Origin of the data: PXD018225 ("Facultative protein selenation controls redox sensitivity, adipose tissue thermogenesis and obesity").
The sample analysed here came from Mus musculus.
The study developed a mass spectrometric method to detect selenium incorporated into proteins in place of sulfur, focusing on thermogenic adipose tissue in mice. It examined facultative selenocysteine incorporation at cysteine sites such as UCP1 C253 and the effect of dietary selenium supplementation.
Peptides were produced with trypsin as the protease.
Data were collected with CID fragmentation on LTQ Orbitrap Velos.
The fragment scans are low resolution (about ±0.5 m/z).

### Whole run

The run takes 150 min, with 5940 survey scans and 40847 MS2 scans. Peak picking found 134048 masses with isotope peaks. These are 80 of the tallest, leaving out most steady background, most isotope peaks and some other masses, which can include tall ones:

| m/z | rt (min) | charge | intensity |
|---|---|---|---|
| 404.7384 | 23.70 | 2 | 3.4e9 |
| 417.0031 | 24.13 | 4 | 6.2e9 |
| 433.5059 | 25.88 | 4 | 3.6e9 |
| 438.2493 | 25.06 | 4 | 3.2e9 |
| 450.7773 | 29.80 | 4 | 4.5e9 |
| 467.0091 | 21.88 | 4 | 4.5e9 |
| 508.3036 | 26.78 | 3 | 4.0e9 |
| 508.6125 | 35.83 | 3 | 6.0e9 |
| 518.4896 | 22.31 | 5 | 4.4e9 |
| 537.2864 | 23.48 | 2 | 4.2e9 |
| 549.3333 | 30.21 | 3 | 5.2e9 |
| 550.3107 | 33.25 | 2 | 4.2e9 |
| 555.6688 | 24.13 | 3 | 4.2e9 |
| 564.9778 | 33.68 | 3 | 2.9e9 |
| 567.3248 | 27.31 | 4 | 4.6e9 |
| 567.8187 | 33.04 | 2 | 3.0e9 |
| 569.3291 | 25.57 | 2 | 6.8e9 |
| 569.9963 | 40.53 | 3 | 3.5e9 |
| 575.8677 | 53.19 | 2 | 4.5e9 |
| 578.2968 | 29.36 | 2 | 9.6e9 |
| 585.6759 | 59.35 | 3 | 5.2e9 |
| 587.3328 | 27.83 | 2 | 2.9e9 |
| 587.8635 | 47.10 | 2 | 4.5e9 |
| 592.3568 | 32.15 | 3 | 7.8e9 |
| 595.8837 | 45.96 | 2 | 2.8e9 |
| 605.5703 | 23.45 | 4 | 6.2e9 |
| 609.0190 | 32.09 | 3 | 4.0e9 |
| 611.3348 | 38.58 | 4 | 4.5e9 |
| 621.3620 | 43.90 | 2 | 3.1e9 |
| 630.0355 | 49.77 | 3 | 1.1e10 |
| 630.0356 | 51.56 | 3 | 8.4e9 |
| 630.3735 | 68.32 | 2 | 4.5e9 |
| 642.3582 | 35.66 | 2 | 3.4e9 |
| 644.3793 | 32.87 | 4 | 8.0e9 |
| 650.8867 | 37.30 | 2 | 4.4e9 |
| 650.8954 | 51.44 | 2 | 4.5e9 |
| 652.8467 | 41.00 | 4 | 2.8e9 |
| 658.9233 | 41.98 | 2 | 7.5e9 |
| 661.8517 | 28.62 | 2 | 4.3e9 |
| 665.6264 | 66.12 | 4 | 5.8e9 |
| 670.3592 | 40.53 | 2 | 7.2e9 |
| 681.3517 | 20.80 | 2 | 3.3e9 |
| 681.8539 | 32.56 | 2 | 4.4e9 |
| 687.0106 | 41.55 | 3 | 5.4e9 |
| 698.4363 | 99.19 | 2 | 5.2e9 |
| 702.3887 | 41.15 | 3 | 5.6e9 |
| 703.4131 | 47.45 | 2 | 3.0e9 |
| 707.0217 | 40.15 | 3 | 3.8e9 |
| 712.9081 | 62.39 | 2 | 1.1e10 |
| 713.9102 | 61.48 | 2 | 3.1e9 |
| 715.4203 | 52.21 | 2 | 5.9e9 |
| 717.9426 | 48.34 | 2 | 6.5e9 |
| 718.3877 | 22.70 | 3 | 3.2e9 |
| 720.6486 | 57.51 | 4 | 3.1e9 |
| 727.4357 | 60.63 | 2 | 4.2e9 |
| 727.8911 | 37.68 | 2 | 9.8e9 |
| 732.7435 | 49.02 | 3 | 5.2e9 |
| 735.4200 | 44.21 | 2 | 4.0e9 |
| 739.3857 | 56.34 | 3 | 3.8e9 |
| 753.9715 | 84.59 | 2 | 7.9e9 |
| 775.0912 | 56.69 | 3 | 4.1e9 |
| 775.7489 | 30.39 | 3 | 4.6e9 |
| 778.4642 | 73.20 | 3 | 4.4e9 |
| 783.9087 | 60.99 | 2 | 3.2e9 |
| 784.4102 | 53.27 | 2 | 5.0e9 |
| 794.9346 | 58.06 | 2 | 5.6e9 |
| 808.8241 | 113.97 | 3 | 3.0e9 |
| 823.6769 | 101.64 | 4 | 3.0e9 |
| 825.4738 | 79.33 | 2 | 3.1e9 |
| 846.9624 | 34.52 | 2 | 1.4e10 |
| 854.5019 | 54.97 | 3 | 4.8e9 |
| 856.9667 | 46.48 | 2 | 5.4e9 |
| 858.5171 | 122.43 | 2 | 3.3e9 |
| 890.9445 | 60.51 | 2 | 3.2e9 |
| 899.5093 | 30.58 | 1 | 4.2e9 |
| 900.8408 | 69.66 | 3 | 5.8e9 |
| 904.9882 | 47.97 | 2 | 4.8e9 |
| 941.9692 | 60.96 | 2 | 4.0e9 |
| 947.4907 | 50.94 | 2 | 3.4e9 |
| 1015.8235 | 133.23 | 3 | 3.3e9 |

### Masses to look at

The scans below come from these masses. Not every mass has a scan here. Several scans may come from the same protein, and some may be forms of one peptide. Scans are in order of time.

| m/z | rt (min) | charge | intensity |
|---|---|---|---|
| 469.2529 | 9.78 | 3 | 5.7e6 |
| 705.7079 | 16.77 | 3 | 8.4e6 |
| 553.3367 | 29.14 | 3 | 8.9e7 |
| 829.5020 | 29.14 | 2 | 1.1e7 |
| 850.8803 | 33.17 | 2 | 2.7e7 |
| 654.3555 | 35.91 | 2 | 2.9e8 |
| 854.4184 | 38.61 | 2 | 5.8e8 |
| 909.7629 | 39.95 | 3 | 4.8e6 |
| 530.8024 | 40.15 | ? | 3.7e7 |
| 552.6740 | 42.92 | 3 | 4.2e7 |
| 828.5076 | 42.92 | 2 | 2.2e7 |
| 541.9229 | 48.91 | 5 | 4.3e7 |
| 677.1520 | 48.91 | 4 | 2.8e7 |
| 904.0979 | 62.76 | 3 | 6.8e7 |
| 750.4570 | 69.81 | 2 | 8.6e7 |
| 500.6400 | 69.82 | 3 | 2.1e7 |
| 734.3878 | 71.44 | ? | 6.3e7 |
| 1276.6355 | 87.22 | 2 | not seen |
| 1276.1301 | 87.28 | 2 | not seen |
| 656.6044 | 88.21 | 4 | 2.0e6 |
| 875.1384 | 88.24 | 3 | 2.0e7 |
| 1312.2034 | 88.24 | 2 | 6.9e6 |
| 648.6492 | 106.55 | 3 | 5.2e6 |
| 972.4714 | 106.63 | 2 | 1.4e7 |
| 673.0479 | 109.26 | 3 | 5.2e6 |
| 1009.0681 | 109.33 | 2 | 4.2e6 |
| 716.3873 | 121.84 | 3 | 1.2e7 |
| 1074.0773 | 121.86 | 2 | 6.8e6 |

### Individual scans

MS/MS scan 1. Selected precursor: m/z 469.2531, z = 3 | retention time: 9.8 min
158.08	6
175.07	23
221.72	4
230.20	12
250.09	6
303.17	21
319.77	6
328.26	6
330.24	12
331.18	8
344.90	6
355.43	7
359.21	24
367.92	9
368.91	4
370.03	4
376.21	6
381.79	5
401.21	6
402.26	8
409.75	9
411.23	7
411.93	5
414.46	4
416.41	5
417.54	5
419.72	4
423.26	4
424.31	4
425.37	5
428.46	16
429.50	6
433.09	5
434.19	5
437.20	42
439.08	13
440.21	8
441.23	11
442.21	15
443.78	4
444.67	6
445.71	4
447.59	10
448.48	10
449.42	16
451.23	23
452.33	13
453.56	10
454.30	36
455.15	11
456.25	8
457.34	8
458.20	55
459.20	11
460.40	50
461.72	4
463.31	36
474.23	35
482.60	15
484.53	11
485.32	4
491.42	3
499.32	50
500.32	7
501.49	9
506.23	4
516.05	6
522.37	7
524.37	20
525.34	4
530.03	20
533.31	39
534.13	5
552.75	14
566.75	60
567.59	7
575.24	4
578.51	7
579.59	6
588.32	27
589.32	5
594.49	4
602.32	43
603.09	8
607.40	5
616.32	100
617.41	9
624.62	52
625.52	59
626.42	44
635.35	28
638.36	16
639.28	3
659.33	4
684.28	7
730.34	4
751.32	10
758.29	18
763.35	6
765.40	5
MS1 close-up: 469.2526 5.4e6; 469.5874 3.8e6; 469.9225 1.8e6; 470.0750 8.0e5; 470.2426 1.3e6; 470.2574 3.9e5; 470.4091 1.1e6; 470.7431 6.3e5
Proposed peptide: (+229.16)-EDNYRGPAVR (confidence 0.99)
Source protein: Coatomer subunit gamma-1 (Copg1, Q9QZE5)
Ions assigned:
175.07	y_1
359.21	b_1
409.75	y_7^2
442.21	y_4
454.30	b_5^2
463.31	precursor-H2O^3
474.23	b_2
499.32	y_5
500.32	y_5 M+1
524.37	y_9^2
566.75	b_8^2
588.32	b_3
589.32	b_3 M+1
616.32	b_9^2
638.36	y_6-NH3
639.28	y_6-NH3 M+1
751.32	b_4

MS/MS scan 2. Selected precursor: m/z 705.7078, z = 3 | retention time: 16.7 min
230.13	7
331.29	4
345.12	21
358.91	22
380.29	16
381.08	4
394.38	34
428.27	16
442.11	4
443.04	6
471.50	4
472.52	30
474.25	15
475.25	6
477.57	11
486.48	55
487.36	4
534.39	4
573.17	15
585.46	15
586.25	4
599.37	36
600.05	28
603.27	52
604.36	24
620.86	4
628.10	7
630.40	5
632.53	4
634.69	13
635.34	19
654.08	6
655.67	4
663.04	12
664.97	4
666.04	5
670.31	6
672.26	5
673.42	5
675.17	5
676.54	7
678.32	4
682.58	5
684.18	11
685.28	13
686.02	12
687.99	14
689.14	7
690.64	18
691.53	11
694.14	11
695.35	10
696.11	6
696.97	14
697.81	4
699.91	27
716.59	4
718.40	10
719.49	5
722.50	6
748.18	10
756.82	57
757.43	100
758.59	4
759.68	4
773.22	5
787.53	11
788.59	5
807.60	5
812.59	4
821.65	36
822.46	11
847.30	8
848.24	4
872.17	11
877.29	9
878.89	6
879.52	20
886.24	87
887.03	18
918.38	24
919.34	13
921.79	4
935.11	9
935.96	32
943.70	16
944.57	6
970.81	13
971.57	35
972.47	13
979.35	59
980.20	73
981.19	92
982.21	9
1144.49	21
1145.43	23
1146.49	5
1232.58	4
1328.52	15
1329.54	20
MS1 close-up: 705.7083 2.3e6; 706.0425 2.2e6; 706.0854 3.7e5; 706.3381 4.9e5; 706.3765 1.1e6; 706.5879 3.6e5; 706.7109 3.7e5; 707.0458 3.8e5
Proposed peptide: (+229.16)-EK(+229.16)APSPEAEDEEVAR (confidence 0.99)
Source protein: Retinol dehydrogenase 13 (Rdh13, Q8CEE7)
Ions assigned:
345.12	y_3
358.91	b_2^2
394.38	b_3^2
474.25	y_4
475.25	y_4 M+1
486.48	b_5^2
573.17	y_10^2
599.37	b_7^2
603.27	y_5
604.36	y_5 M+1
635.34	b_8^2
664.97	y_12^2
718.40	y_6
719.49	y_6 M+1
756.82	b_10^2
787.53	b_3
788.59	b_3 M+1
821.65	b_11^2
847.30	y_7
848.24	y_7 M+1
878.89	y_14^2
886.24	b_12^2
918.38	y_8
919.34	y_8 M+1
935.96	b_13^2
971.57	b_5
972.47	b_5 M+1
1144.49	y_10
1328.52	y_12

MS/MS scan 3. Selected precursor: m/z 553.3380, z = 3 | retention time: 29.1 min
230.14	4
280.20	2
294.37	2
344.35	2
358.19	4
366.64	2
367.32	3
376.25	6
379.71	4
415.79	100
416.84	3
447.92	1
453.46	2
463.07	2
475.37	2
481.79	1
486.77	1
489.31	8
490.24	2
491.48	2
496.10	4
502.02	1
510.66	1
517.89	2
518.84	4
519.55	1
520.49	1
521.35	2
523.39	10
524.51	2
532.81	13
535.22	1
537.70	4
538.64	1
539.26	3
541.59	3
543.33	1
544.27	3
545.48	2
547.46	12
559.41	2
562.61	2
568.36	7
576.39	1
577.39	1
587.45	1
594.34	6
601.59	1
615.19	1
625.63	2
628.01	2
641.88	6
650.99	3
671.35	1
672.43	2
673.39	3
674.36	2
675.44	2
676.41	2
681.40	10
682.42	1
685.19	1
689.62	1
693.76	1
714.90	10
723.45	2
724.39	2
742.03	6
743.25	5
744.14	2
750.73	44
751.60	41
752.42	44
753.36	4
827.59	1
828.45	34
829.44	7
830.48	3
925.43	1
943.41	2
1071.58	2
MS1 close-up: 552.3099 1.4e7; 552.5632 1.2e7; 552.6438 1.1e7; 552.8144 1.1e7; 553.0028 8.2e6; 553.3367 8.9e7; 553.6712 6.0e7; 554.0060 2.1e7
Proposed peptide: (+229.16)-K(+229.16)QDFSAFK(+229.16) (confidence 0.99)
Source protein: Metal transporter CNNM2 (Cnnm2, Q3TWN3)
Ions assigned:
376.25	y_1
415.79	b_3^2
489.31	b_4^2
523.39	y_2
524.51	y_2 M+1
532.81	b_5^2
547.46	precursor-H2O^3
568.36	b_6^2
594.34	y_3
641.88	b_7^2
681.40	y_4
682.42	y_4 M+1
828.45	y_5
829.44	y_5 M+1

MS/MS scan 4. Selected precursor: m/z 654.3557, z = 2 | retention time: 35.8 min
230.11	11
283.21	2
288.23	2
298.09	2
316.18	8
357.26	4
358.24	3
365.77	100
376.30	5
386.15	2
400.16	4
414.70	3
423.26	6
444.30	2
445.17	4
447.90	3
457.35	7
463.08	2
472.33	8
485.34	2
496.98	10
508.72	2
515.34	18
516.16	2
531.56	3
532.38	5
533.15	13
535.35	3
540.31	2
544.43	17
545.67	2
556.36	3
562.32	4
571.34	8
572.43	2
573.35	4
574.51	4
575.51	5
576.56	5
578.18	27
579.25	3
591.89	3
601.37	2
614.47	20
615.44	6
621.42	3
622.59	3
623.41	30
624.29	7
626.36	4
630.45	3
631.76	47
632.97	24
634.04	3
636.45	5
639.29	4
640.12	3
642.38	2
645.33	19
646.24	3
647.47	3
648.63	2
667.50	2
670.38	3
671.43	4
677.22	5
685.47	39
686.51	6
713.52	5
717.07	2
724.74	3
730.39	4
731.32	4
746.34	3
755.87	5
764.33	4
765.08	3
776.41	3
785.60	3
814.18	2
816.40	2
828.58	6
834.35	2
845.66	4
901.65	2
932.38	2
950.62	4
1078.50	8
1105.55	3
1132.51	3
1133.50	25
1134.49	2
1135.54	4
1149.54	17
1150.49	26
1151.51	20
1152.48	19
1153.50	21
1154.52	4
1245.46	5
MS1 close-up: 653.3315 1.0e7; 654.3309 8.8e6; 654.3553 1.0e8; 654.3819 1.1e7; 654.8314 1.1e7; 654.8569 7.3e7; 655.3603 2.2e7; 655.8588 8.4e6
Proposed peptide: C(+125.05)SFDVVK(+229.16)R (confidence 0.99)
Source protein: Coatomer subunit gamma-1 (Copg1, Q9QZE5)
Ions assigned:
288.23	a_2
298.09	b_2-H2O
316.18	b_2
365.77	y_4^2
445.17	b_3-H2O
496.98	y_6^2
515.34	y_2-NH3
516.16	y_2-NH3 M+1
532.38	y_2
578.18	b_4
579.25	b_4 M+1
614.47	y_3-NH3
615.44	y_3-NH3 M+1
631.76	y_3
645.33	precursor-H2O^2
677.22	b_5
713.52	y_4-NH3
776.41	b_6
828.58	y_5-NH3
845.66	y_5
1133.50	b_7
1134.49	b_7 M+1

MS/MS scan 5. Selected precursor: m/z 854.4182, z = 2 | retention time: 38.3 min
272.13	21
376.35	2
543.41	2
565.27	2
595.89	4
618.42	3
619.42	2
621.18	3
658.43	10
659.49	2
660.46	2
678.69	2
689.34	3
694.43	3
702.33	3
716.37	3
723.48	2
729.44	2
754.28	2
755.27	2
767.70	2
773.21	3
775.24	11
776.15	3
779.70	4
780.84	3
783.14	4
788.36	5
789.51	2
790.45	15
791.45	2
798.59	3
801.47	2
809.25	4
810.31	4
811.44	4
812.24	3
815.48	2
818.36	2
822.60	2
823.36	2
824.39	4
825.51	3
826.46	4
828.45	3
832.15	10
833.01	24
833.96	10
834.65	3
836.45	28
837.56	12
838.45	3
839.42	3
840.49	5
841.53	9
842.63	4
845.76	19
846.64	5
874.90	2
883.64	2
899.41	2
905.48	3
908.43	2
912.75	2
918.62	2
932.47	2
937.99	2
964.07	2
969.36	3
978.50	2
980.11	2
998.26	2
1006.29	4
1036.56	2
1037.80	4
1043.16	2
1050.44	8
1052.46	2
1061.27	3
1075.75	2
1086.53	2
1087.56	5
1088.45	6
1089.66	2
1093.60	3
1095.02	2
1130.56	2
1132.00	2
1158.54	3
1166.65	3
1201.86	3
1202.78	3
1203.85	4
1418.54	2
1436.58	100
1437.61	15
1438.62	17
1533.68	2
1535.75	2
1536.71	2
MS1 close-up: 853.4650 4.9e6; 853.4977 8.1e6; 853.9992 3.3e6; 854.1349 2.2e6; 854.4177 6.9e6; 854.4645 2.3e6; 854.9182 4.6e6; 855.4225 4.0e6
Proposed peptide: (+229.16)-TLVDNAYSC(+125.05)DPR (confidence 0.99)
Source protein: DnaJ homolog subfamily C member 2 (Dnajc2, P54103)
Ions assigned:
272.13	y_2
658.43	b_4
659.49	b_4 M+1
689.34	y_11^2
702.33	y_5
826.46	b_6-NH3
978.50	a_7
1050.44	y_8
1093.60	b_8
1436.58	b_10
1437.61	b_10 M+1
1533.68	b_11

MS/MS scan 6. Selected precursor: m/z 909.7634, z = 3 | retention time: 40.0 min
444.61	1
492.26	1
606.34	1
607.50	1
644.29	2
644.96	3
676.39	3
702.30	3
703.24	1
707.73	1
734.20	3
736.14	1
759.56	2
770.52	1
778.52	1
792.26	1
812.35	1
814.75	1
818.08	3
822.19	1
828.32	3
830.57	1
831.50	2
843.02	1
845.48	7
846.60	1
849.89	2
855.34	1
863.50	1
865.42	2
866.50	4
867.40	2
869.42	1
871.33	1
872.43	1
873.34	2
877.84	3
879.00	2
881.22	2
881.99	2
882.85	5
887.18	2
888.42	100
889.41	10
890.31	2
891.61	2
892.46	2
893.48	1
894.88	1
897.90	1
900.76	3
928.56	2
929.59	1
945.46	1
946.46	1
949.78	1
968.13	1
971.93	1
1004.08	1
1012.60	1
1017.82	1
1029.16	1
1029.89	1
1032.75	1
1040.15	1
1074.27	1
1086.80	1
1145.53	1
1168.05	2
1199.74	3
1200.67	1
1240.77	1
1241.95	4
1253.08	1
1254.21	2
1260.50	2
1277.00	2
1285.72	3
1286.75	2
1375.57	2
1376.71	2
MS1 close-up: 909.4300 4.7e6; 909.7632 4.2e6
Proposed peptide: (+229.16)-VYNPQNAEDDM(+15.99)IEMEEERLR selected as M+1 (confidence 0.85) / (+229.16)-VYNPQNAEDDMIEM(+15.99)EEERLR selected as M+1 (confidence 0.05)
Positional isomers that this scan does not fully resolve.
Source protein: Nucleobindin-2 (Nucb2, P81117)
Ions assigned, assuming the first:
676.39	y_10^2
702.30	y_5
1199.74	y_19^2
1260.50	b_9
1375.57	b_10
1376.71	b_10 M+1

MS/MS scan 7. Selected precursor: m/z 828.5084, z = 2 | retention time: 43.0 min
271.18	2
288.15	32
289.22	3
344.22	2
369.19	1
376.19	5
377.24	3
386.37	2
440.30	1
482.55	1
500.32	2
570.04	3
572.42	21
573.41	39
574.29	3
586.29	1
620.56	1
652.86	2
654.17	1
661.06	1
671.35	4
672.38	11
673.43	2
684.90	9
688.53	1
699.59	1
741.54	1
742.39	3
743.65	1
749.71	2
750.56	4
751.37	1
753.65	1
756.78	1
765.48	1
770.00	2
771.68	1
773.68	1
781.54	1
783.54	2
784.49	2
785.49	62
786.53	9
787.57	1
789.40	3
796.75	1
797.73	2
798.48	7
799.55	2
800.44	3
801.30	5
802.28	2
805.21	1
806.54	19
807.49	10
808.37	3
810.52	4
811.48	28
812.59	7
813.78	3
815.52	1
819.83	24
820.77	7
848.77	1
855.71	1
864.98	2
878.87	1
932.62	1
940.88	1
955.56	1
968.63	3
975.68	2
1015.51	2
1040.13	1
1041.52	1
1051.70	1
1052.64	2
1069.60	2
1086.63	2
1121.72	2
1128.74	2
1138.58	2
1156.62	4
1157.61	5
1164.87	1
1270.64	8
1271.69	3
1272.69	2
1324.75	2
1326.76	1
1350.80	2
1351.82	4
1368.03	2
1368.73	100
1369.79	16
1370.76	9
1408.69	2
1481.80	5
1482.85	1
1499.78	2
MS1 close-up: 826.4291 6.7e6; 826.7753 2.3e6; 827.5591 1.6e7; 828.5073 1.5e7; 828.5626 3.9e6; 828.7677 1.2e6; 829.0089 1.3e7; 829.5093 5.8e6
Proposed peptide: (+229.16)-RIAATILTSPDLR (confidence 0.99)
Source protein: Aspartate aminotransferase, mitochondrial (Got2, P05202)
Ions assigned:
288.15	y_2
671.35	y_6-NH3
684.90	b_11^2
742.39	b_5
784.49	y_7-NH3
801.30	y_7
802.28	y_7 M+1
968.63	b_7
1156.62	b_9
1157.61	y_11
1270.64	y_12
1271.69	y_12 M+1
1351.82	b_11-NH3
1368.73	b_11
1369.79	b_11 M+1
1481.80	b_12
1482.85	b_12 M+1

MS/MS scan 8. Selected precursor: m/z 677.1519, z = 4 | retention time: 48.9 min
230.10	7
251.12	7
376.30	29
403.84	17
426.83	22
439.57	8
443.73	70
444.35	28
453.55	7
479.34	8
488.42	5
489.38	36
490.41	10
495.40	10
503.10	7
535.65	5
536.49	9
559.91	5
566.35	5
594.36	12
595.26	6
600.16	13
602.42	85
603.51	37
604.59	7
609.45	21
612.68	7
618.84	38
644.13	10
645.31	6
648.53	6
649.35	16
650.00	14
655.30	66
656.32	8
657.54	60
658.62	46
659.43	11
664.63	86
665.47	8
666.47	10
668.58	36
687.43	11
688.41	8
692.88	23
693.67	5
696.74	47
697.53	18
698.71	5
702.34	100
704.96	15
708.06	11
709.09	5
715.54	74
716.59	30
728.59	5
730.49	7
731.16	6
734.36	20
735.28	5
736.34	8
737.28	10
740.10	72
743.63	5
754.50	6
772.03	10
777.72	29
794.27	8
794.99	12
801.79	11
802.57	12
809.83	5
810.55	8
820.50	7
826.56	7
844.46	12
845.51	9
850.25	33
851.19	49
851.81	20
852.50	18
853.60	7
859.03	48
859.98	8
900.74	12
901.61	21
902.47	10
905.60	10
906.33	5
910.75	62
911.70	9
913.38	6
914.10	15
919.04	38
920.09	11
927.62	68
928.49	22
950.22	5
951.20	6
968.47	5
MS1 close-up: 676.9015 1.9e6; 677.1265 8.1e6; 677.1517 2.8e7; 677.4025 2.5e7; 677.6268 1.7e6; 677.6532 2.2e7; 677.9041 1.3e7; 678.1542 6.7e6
Proposed peptide: (+229.16)-AK(+229.16)LDALQDTGMNHHLLLK(+229.16) (confidence 0.99)
Source protein: Nucleobindin-2 (Nucb2, P81117)
Ions assigned:
376.30	y_1
426.83	y_5^2
443.73	b_4^2
479.34	b_5^2
489.38	y_2
490.41	y_2 M+1
495.40	y_6^2
600.16	b_7^2
602.42	y_3
603.51	y_3 M+1
618.84	b_13^3
657.54	b_8^2
664.63	b_14^3
696.74	y_10^2
702.34	b_15^3
708.06	b_9^2
715.54	y_4
716.59	y_4 M+1
740.10	b_16^3
743.63	a_3
852.50	y_5
853.60	y_5 M+1
859.03	b_12^2
910.75	y_14^2
927.62	b_13^2

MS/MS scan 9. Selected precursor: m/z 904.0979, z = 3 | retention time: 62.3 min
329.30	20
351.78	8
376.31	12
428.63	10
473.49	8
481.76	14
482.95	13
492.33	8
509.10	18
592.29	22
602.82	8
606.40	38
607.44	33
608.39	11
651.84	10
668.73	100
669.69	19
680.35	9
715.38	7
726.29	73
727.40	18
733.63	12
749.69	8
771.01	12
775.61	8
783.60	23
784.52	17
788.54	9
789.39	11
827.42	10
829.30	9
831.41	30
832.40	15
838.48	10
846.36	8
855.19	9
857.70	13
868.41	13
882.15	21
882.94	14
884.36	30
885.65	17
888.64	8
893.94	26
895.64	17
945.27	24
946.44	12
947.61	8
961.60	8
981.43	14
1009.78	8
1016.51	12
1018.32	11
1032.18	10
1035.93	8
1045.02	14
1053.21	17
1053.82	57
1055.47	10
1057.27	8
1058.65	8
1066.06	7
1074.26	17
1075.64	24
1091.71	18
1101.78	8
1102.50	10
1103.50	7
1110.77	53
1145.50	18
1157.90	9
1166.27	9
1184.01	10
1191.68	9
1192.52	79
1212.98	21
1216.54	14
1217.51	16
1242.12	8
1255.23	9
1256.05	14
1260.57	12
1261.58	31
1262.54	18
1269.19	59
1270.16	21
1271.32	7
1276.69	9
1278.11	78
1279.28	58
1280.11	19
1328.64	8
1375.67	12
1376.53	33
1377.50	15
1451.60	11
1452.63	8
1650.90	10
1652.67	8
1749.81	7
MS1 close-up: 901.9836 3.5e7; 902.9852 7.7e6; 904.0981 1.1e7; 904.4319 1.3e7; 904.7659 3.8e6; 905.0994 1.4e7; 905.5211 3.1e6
Proposed peptide: (+229.16)-VYNPQNAEDDMIEMEEERLR (confidence 0.99)
Source protein: Nucleobindin-2 (Nucb2, P81117)
Ions assigned:
329.30	b_1
351.78	y_5^2
481.76	y_7^2
492.33	b_2
602.82	y_9^2
606.40	b_3
668.73	y_10^2
726.29	y_11^2
783.60	y_12^2
831.41	y_6 or b_5
1016.51	b_7
1053.21	y_17^2
1091.71	y_8
1145.50	b_8
1191.68	y_19^2
1260.57	b_9
1375.67	b_10

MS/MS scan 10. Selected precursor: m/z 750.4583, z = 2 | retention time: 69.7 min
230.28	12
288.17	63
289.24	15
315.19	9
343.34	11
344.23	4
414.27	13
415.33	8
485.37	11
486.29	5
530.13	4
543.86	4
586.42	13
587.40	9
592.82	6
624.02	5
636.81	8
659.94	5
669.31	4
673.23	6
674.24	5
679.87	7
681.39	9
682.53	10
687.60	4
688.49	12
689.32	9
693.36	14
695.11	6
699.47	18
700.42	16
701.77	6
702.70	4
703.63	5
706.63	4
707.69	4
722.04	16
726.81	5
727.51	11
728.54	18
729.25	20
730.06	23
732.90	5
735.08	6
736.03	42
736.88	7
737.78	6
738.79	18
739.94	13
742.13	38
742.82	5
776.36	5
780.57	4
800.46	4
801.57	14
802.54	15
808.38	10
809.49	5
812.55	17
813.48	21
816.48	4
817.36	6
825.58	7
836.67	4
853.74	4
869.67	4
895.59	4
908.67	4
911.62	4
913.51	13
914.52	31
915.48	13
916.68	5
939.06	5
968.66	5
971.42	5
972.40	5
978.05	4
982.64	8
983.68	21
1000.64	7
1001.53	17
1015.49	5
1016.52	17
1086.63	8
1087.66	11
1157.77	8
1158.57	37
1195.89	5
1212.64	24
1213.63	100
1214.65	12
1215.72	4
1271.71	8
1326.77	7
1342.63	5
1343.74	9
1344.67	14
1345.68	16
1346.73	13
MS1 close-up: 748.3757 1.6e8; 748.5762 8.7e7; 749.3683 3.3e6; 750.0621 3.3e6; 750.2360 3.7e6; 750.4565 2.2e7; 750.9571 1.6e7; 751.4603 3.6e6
Compared with scan 7, the neutral mass is about 156.10 Da lighter. Shared peaks include that scan's y_2, y_7 and y_11. Shifted by that mass: scan 7's b_5 to 586.42 (b_4 here), b_7 to 812.55 (b_6 here), b_9 to 1000.64 (b_8 here), b_11 to 1212.64 (b_10 here).
Proposed peptide: (+229.16)-IAATILTSPDLR (confidence 0.99)
Source protein: Aspartate aminotransferase, mitochondrial (Got2, P05202)
Ions assigned:
288.17	y_2
315.19	a_1
343.34	b_1
414.27	b_2
485.37	b_3
486.29	b_3 M+1
543.86	y_10^2
586.42	b_4
681.39	b_5-H2O
688.49	y_6
699.47	b_5
801.57	y_7
812.55	b_6
895.59	b_7-H2O
913.51	b_7
914.52	y_8
915.48	y_8 M+1
982.64	b_8-H2O
1000.64	b_8
1015.49	y_9
1086.63	y_10
1157.77	y_11
1212.64	b_10

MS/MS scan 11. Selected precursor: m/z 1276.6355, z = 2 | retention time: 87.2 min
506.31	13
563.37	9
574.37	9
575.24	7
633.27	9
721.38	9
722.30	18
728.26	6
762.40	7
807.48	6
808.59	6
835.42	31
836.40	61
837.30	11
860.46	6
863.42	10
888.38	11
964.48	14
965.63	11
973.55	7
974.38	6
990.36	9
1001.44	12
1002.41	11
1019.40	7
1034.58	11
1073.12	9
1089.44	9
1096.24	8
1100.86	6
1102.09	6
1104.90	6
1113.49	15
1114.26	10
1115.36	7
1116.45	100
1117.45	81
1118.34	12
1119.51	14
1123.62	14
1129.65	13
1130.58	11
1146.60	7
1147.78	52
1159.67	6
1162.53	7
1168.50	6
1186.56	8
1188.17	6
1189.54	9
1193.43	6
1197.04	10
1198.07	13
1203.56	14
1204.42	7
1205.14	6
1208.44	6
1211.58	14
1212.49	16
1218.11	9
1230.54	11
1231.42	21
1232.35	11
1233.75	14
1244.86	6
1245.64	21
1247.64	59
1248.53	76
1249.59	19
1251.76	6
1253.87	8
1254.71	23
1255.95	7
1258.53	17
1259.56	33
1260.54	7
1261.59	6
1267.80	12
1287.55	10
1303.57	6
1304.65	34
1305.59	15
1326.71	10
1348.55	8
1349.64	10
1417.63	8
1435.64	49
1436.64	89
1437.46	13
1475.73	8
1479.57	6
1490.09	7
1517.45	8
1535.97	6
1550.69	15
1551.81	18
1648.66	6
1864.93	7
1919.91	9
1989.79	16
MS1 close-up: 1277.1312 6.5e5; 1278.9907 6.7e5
Proposed peptide: (+229.16)-FEGPC(+125.05)IDSTPWTTEEQK(+229.16) selected as M+1 (confidence 0.99)
Source protein: DnaJ homolog subfamily C member 2 (Dnajc2, P54103)
Ions assigned:
506.31	b_2
563.37	b_3
633.27	y_3
762.40	y_4
860.46	a_5
863.42	y_5
888.38	b_5
964.48	y_6
973.55	a_6
1001.44	b_6
1116.45	b_7
1117.45	b_7 M+1
1203.56	b_8
1204.42	b_8 M+1
1230.54	y_8-NH3
1247.64	y_8
1304.65	b_9
1305.59	b_9 M+1
1348.55	y_9
1417.63	y_10-H2O
1435.64	y_10
1550.69	y_11
1551.81	y_11 M+1

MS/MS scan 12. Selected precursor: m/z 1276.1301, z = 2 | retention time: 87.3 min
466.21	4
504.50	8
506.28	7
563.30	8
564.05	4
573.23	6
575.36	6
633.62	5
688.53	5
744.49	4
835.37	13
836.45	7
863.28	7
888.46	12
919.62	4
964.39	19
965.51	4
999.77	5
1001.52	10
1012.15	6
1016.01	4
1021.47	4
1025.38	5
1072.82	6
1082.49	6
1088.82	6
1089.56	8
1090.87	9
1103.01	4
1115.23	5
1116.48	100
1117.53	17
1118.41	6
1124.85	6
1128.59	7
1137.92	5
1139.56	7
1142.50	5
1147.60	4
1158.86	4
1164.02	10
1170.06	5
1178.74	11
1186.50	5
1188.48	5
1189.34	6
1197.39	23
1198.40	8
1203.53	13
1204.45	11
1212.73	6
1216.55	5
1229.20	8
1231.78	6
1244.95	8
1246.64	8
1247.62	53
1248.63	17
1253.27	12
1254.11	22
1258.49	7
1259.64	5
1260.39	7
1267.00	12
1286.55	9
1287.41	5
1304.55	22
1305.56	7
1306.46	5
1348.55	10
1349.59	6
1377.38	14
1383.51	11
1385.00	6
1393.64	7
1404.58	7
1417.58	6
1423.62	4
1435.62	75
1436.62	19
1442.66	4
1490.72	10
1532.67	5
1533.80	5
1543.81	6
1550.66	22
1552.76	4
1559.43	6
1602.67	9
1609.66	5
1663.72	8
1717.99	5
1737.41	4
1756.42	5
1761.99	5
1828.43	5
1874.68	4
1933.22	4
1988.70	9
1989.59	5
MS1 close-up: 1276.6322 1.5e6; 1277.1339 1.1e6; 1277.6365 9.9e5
Proposed peptide: (+229.16)-FEGPC(+125.05)IDSTPWTTEEQK(+229.16) (confidence 0.99)
Source protein: DnaJ homolog subfamily C member 2 (Dnajc2, P54103)
Ions assigned:
504.50	y_2
506.28	b_2
563.30	b_3
744.49	y_4-H2O
863.28	y_5
888.46	b_5
964.39	y_6
965.51	y_6 M+1
1001.52	b_6
1116.48	b_7
1117.53	b_7 M+1
1203.53	b_8
1204.45	b_8 M+1
1247.62	y_8
1248.63	y_8 M+1
1267.00	precursor-H2O^2
1286.55	b_9-H2O
1287.41	b_9-H2O M+1
1304.55	b_9
1305.56	b_9 M+1
1348.55	y_9
1349.59	y_9 M+1
1383.51	b_10-H2O
1417.58	y_10-H2O
1435.62	y_10
1436.62	y_10 M+1
1532.67	y_11-H2O
1550.66	y_11
1663.72	y_12
1988.70	y_14
1989.59	y_14 M+1

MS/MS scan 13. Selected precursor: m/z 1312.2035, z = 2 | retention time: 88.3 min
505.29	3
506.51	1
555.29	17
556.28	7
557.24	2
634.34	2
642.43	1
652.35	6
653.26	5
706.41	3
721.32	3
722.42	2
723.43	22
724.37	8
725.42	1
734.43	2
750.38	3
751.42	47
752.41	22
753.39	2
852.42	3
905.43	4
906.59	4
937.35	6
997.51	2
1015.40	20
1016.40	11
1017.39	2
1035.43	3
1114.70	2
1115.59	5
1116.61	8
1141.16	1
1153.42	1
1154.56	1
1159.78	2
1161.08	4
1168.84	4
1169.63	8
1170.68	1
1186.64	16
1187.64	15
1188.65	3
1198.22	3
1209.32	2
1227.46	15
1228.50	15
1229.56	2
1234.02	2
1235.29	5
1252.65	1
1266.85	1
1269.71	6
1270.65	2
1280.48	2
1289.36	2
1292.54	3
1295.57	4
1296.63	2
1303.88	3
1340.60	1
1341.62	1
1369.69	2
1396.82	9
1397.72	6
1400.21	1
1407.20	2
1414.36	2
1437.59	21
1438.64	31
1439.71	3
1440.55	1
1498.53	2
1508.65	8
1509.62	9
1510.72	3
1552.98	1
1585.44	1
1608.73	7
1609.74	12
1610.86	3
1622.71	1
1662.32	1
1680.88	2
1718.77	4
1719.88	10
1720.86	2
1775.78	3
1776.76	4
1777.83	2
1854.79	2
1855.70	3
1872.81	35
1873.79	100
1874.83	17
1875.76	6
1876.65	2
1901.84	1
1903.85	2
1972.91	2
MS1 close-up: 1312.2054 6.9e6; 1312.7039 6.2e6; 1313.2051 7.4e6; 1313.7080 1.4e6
Proposed peptide: (+229.16)-GPGNPVPGPLAPLPDYMSEEK(+229.16) (confidence 0.99)
Source protein: Pre-mRNA-processing-splicing factor 8 (Prpf8, Q99PV0)
Ions assigned:
505.29	y_2
555.29	b_4
556.28	b_4 M+1
652.35	b_5
721.32	y_4
723.43	a_6
734.43	b_6-NH3
751.42	b_6
752.41	b_6 M+1
852.42	y_5
905.43	b_8
1015.40	y_6
1016.40	y_6 M+1
1115.59	b_10
1169.63	b_11-NH3
1170.68	b_11-NH3 M+1
1186.64	b_11
1187.64	b_11 M+1
1227.46	y_8
1340.60	y_9
1341.62	y_9 M+1
1396.82	b_13
1397.72	b_13 M+1
1437.59	y_10
1508.65	y_11
1509.62	y_11 M+1
1608.73	b_15
1718.77	y_13
1775.78	y_14
1872.81	y_15
1972.91	b_18-NH3

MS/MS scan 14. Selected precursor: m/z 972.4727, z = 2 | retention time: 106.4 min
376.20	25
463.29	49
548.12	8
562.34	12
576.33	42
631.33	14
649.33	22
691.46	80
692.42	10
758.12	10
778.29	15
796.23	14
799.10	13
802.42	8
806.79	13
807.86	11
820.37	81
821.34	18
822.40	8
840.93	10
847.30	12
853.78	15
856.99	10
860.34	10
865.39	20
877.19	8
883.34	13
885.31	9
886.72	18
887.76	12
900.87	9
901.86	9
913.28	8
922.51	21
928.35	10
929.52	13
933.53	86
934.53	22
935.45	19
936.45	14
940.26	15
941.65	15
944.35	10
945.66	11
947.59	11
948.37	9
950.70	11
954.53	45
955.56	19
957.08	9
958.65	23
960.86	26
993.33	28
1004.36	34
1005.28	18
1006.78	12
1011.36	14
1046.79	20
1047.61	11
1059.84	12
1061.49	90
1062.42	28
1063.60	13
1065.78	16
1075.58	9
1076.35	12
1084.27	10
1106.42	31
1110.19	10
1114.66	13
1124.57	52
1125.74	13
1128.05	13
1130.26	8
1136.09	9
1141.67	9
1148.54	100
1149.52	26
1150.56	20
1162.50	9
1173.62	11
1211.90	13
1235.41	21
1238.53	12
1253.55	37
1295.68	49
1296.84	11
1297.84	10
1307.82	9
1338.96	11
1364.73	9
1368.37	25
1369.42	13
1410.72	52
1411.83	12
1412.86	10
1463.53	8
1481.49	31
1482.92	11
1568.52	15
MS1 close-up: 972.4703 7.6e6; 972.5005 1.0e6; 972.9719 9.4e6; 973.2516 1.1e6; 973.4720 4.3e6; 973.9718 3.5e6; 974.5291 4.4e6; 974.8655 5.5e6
Proposed peptide: TC(+125.05)GFDFSGALEDISK(+229.16) (confidence 0.99)
Source protein: Aspartate aminotransferase, mitochondrial (Got2, P05202)
Ions assigned:
376.20	y_1
463.29	y_2
576.33	y_3
649.33	b_5
691.46	y_4
692.42	y_4 M+1
778.29	b_6-H2O
796.23	b_6
802.42	y_5-H2O
820.37	y_5
821.34	y_5 M+1
883.34	b_7
933.53	y_6
934.53	y_6 M+1
940.26	b_8
993.33	b_9-H2O
1004.36	y_7
1005.28	y_7 M+1
1011.36	b_9
1061.49	y_8
1062.42	y_8 M+1
1106.42	b_10-H2O
1124.57	b_10
1125.74	b_10 M+1
1148.54	y_9
1149.52	y_9 M+1
1235.41	b_11-H2O
1253.55	b_11
1295.68	y_10
1296.84	y_10 M+1
1368.37	b_12
1369.42	b_12 M+1
1410.72	y_11
1411.83	y_11 M+1
1463.53	b_13-H2O
1481.49	b_13
1568.52	b_14

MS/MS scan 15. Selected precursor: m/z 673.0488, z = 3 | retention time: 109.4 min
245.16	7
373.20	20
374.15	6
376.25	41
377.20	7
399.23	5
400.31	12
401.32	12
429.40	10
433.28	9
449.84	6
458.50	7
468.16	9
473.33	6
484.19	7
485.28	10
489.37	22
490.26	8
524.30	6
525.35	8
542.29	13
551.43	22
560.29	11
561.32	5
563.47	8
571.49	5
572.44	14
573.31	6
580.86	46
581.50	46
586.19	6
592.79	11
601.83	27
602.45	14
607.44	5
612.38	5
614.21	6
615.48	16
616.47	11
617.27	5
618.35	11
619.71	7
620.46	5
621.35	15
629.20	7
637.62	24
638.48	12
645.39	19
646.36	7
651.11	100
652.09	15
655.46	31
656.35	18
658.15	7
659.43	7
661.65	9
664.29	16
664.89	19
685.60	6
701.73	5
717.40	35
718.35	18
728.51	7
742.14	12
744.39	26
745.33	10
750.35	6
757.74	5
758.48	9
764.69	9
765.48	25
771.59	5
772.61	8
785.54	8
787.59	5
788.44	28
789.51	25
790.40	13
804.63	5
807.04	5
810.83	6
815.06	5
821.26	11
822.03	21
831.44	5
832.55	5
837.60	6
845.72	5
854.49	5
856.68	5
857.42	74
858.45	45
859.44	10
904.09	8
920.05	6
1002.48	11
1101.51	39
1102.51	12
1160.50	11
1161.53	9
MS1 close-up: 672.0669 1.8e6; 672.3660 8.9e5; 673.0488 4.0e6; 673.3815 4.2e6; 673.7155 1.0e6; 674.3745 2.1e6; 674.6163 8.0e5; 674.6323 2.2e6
Proposed peptide: (+229.16)-GSELQLPFQAC(+125.05)LK(+229.16) (confidence 0.99)
Source protein: Pre-mRNA-processing-splicing factor 8 (Prpf8, Q99PV0)
Ions assigned:
245.16	y_2^2
376.25	y_1
377.20	y_1 M+1
429.40	b_6^2
485.28	b_3-H2O
489.37	y_2
490.26	y_2 M+1
542.29	b_8-H2O^2
551.43	b_8^2
580.86	y_7^2
615.48	b_9^2
637.62	y_8^2
651.11	b_10^2
717.40	y_3
718.35	y_3 M+1
744.39	b_5
745.33	b_5 M+1
788.44	y_4
857.42	b_6
858.45	b_6 M+1
1101.51	b_8
1102.51	b_8 M+1
1160.50	y_7
1161.53	y_7 M+1

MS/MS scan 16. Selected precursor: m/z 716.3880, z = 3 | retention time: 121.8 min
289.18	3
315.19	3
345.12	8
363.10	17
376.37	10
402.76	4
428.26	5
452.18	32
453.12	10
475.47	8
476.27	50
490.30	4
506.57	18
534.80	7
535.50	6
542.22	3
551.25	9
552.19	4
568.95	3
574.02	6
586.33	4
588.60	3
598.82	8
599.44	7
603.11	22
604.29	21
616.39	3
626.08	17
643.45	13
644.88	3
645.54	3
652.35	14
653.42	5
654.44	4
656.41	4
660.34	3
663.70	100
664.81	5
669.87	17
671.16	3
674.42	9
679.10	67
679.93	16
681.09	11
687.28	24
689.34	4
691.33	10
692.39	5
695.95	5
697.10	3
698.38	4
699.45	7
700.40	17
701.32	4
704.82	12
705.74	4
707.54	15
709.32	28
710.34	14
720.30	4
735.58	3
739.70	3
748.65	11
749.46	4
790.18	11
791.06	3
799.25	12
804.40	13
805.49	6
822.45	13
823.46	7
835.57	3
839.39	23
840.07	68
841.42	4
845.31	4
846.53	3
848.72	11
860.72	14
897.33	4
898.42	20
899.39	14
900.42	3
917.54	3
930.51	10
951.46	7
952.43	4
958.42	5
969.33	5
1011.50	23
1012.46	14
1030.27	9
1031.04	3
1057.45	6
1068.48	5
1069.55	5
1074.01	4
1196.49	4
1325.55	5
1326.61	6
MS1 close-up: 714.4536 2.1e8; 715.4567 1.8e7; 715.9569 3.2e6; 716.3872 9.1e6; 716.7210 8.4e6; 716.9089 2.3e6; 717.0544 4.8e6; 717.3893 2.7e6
Proposed peptide: (+229.16)-LLDC(+125.05)VLGQEIGTVYNR (confidence 0.99)
Source protein: Metal transporter CNNM2 (Cnnm2, Q3TWN3)
Ions assigned:
289.18	y_2
315.19	a_1
452.18	y_3
453.12	y_3 M+1
476.27	y_8^2
551.25	y_4
552.19	y_4 M+1
568.95	y_10^2
598.82	b_8^2
652.35	y_5
653.42	y_5 M+1
663.70	b_9^2
691.33	y_6-H2O
709.32	y_6
710.34	y_6 M+1
748.65	b_11^2
799.25	b_4 or b_12^2
804.40	y_7-H2O
805.49	y_7-H2O M+1
822.45	y_7
823.46	y_7 M+1
839.39	b_13-H2O^2
848.72	b_13^2
898.42	b_5
899.39	b_5 M+1
951.46	y_8
952.43	y_8 M+1
1011.50	b_6
1012.46	b_6 M+1
1068.48	b_7

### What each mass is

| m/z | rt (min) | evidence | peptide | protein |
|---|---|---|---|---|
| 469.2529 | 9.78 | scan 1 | (+229.16)-EDNYRGPAVR | Copg1 |
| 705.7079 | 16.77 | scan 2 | (+229.16)-EK(+229.16)APSPEAEDEEVAR | Rdh13 |
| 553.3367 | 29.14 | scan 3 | (+229.16)-K(+229.16)QDFSAFK(+229.16) | Cnnm2 |
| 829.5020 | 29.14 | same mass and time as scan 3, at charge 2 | (+229.16)-K(+229.16)QDFSAFK(+229.16) | Cnnm2 |
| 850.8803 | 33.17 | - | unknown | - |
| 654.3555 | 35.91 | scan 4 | C(+125.05)SFDVVK(+229.16)R | Copg1 |
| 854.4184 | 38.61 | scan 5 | (+229.16)-TLVDNAYSC(+125.05)DPR | Dnajc2 |
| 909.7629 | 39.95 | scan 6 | (+229.16)-VYNPQNAEDDM(+15.99)IEMEEERLR selected as M+1 (site uncertain) | Nucb2 |
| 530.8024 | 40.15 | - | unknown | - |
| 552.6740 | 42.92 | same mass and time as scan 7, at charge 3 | (+229.16)-RIAATILTSPDLR | Got2 |
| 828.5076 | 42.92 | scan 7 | (+229.16)-RIAATILTSPDLR | Got2 |
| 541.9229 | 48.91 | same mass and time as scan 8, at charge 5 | (+229.16)-AK(+229.16)LDALQDTGMNHHLLLK(+229.16) | Nucb2 |
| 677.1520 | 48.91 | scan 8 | (+229.16)-AK(+229.16)LDALQDTGMNHHLLLK(+229.16) | Nucb2 |
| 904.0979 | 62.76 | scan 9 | (+229.16)-VYNPQNAEDDMIEMEEERLR | Nucb2 |
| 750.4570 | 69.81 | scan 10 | (+229.16)-IAATILTSPDLR | Got2 |
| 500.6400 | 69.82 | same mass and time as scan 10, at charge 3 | (+229.16)-IAATILTSPDLR | Got2 |
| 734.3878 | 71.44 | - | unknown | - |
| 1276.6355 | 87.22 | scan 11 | (+229.16)-FEGPC(+125.05)IDSTPWTTEEQK(+229.16) selected as M+1 | Dnajc2 |
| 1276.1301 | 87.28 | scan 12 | (+229.16)-FEGPC(+125.05)IDSTPWTTEEQK(+229.16) | Dnajc2 |
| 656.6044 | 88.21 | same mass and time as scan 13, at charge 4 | (+229.16)-GPGNPVPGPLAPLPDYMSEEK(+229.16) | Prpf8 |
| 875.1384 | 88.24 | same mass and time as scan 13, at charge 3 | (+229.16)-GPGNPVPGPLAPLPDYMSEEK(+229.16) | Prpf8 |
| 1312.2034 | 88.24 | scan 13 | (+229.16)-GPGNPVPGPLAPLPDYMSEEK(+229.16) | Prpf8 |
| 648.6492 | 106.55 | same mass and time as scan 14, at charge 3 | TC(+125.05)GFDFSGALEDISK(+229.16) | Got2 |
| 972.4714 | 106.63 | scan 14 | TC(+125.05)GFDFSGALEDISK(+229.16) | Got2 |
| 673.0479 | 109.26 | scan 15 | (+229.16)-GSELQLPFQAC(+125.05)LK(+229.16) | Prpf8 |
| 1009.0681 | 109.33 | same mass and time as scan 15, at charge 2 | (+229.16)-GSELQLPFQAC(+125.05)LK(+229.16) | Prpf8 |
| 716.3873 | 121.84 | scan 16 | (+229.16)-LLDC(+125.05)VLGQEIGTVYNR | Cnnm2 |
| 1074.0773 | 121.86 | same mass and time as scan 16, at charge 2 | (+229.16)-LLDC(+125.05)VLGQEIGTVYNR | Cnnm2 |

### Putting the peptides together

- Scans 1 and 4: 2 peptides of Coatomer subunit gamma-1 (Copg1, Q9QZE5). These scans cover residues 117-126 and 169-176 of its 874 residues.
- Scans 3 and 16: 2 peptides of Metal transporter CNNM2 (Cnnm2, Q3TWN3). These scans cover residues 396-411 and 603-610 of its 875 residues.
- Scans 5, 11 and 12: 2 peptides of DnaJ homolog subfamily C member 2 (Dnajc2, P54103). These scans cover residues 268-279 and 544-560 of its 621 residues.
- Scans 6, 8 and 9: 2 peptides of Nucleobindin-2 (Nucb2, P81117). These scans cover residues 120-137 and 277-296 of its 420 residues.
- Scans 7, 10 and 14: 3 peptides of Aspartate aminotransferase, mitochondrial (Got2, P05202). These scans cover residues 186-200 and 325-337 of its 430 residues.
- Scans 13 and 15: 2 peptides of Pre-mRNA-processing-splicing factor 8 (Prpf8, Q99PV0). These scans cover residues 9-29 and 1886-1898 of its 2335 residues.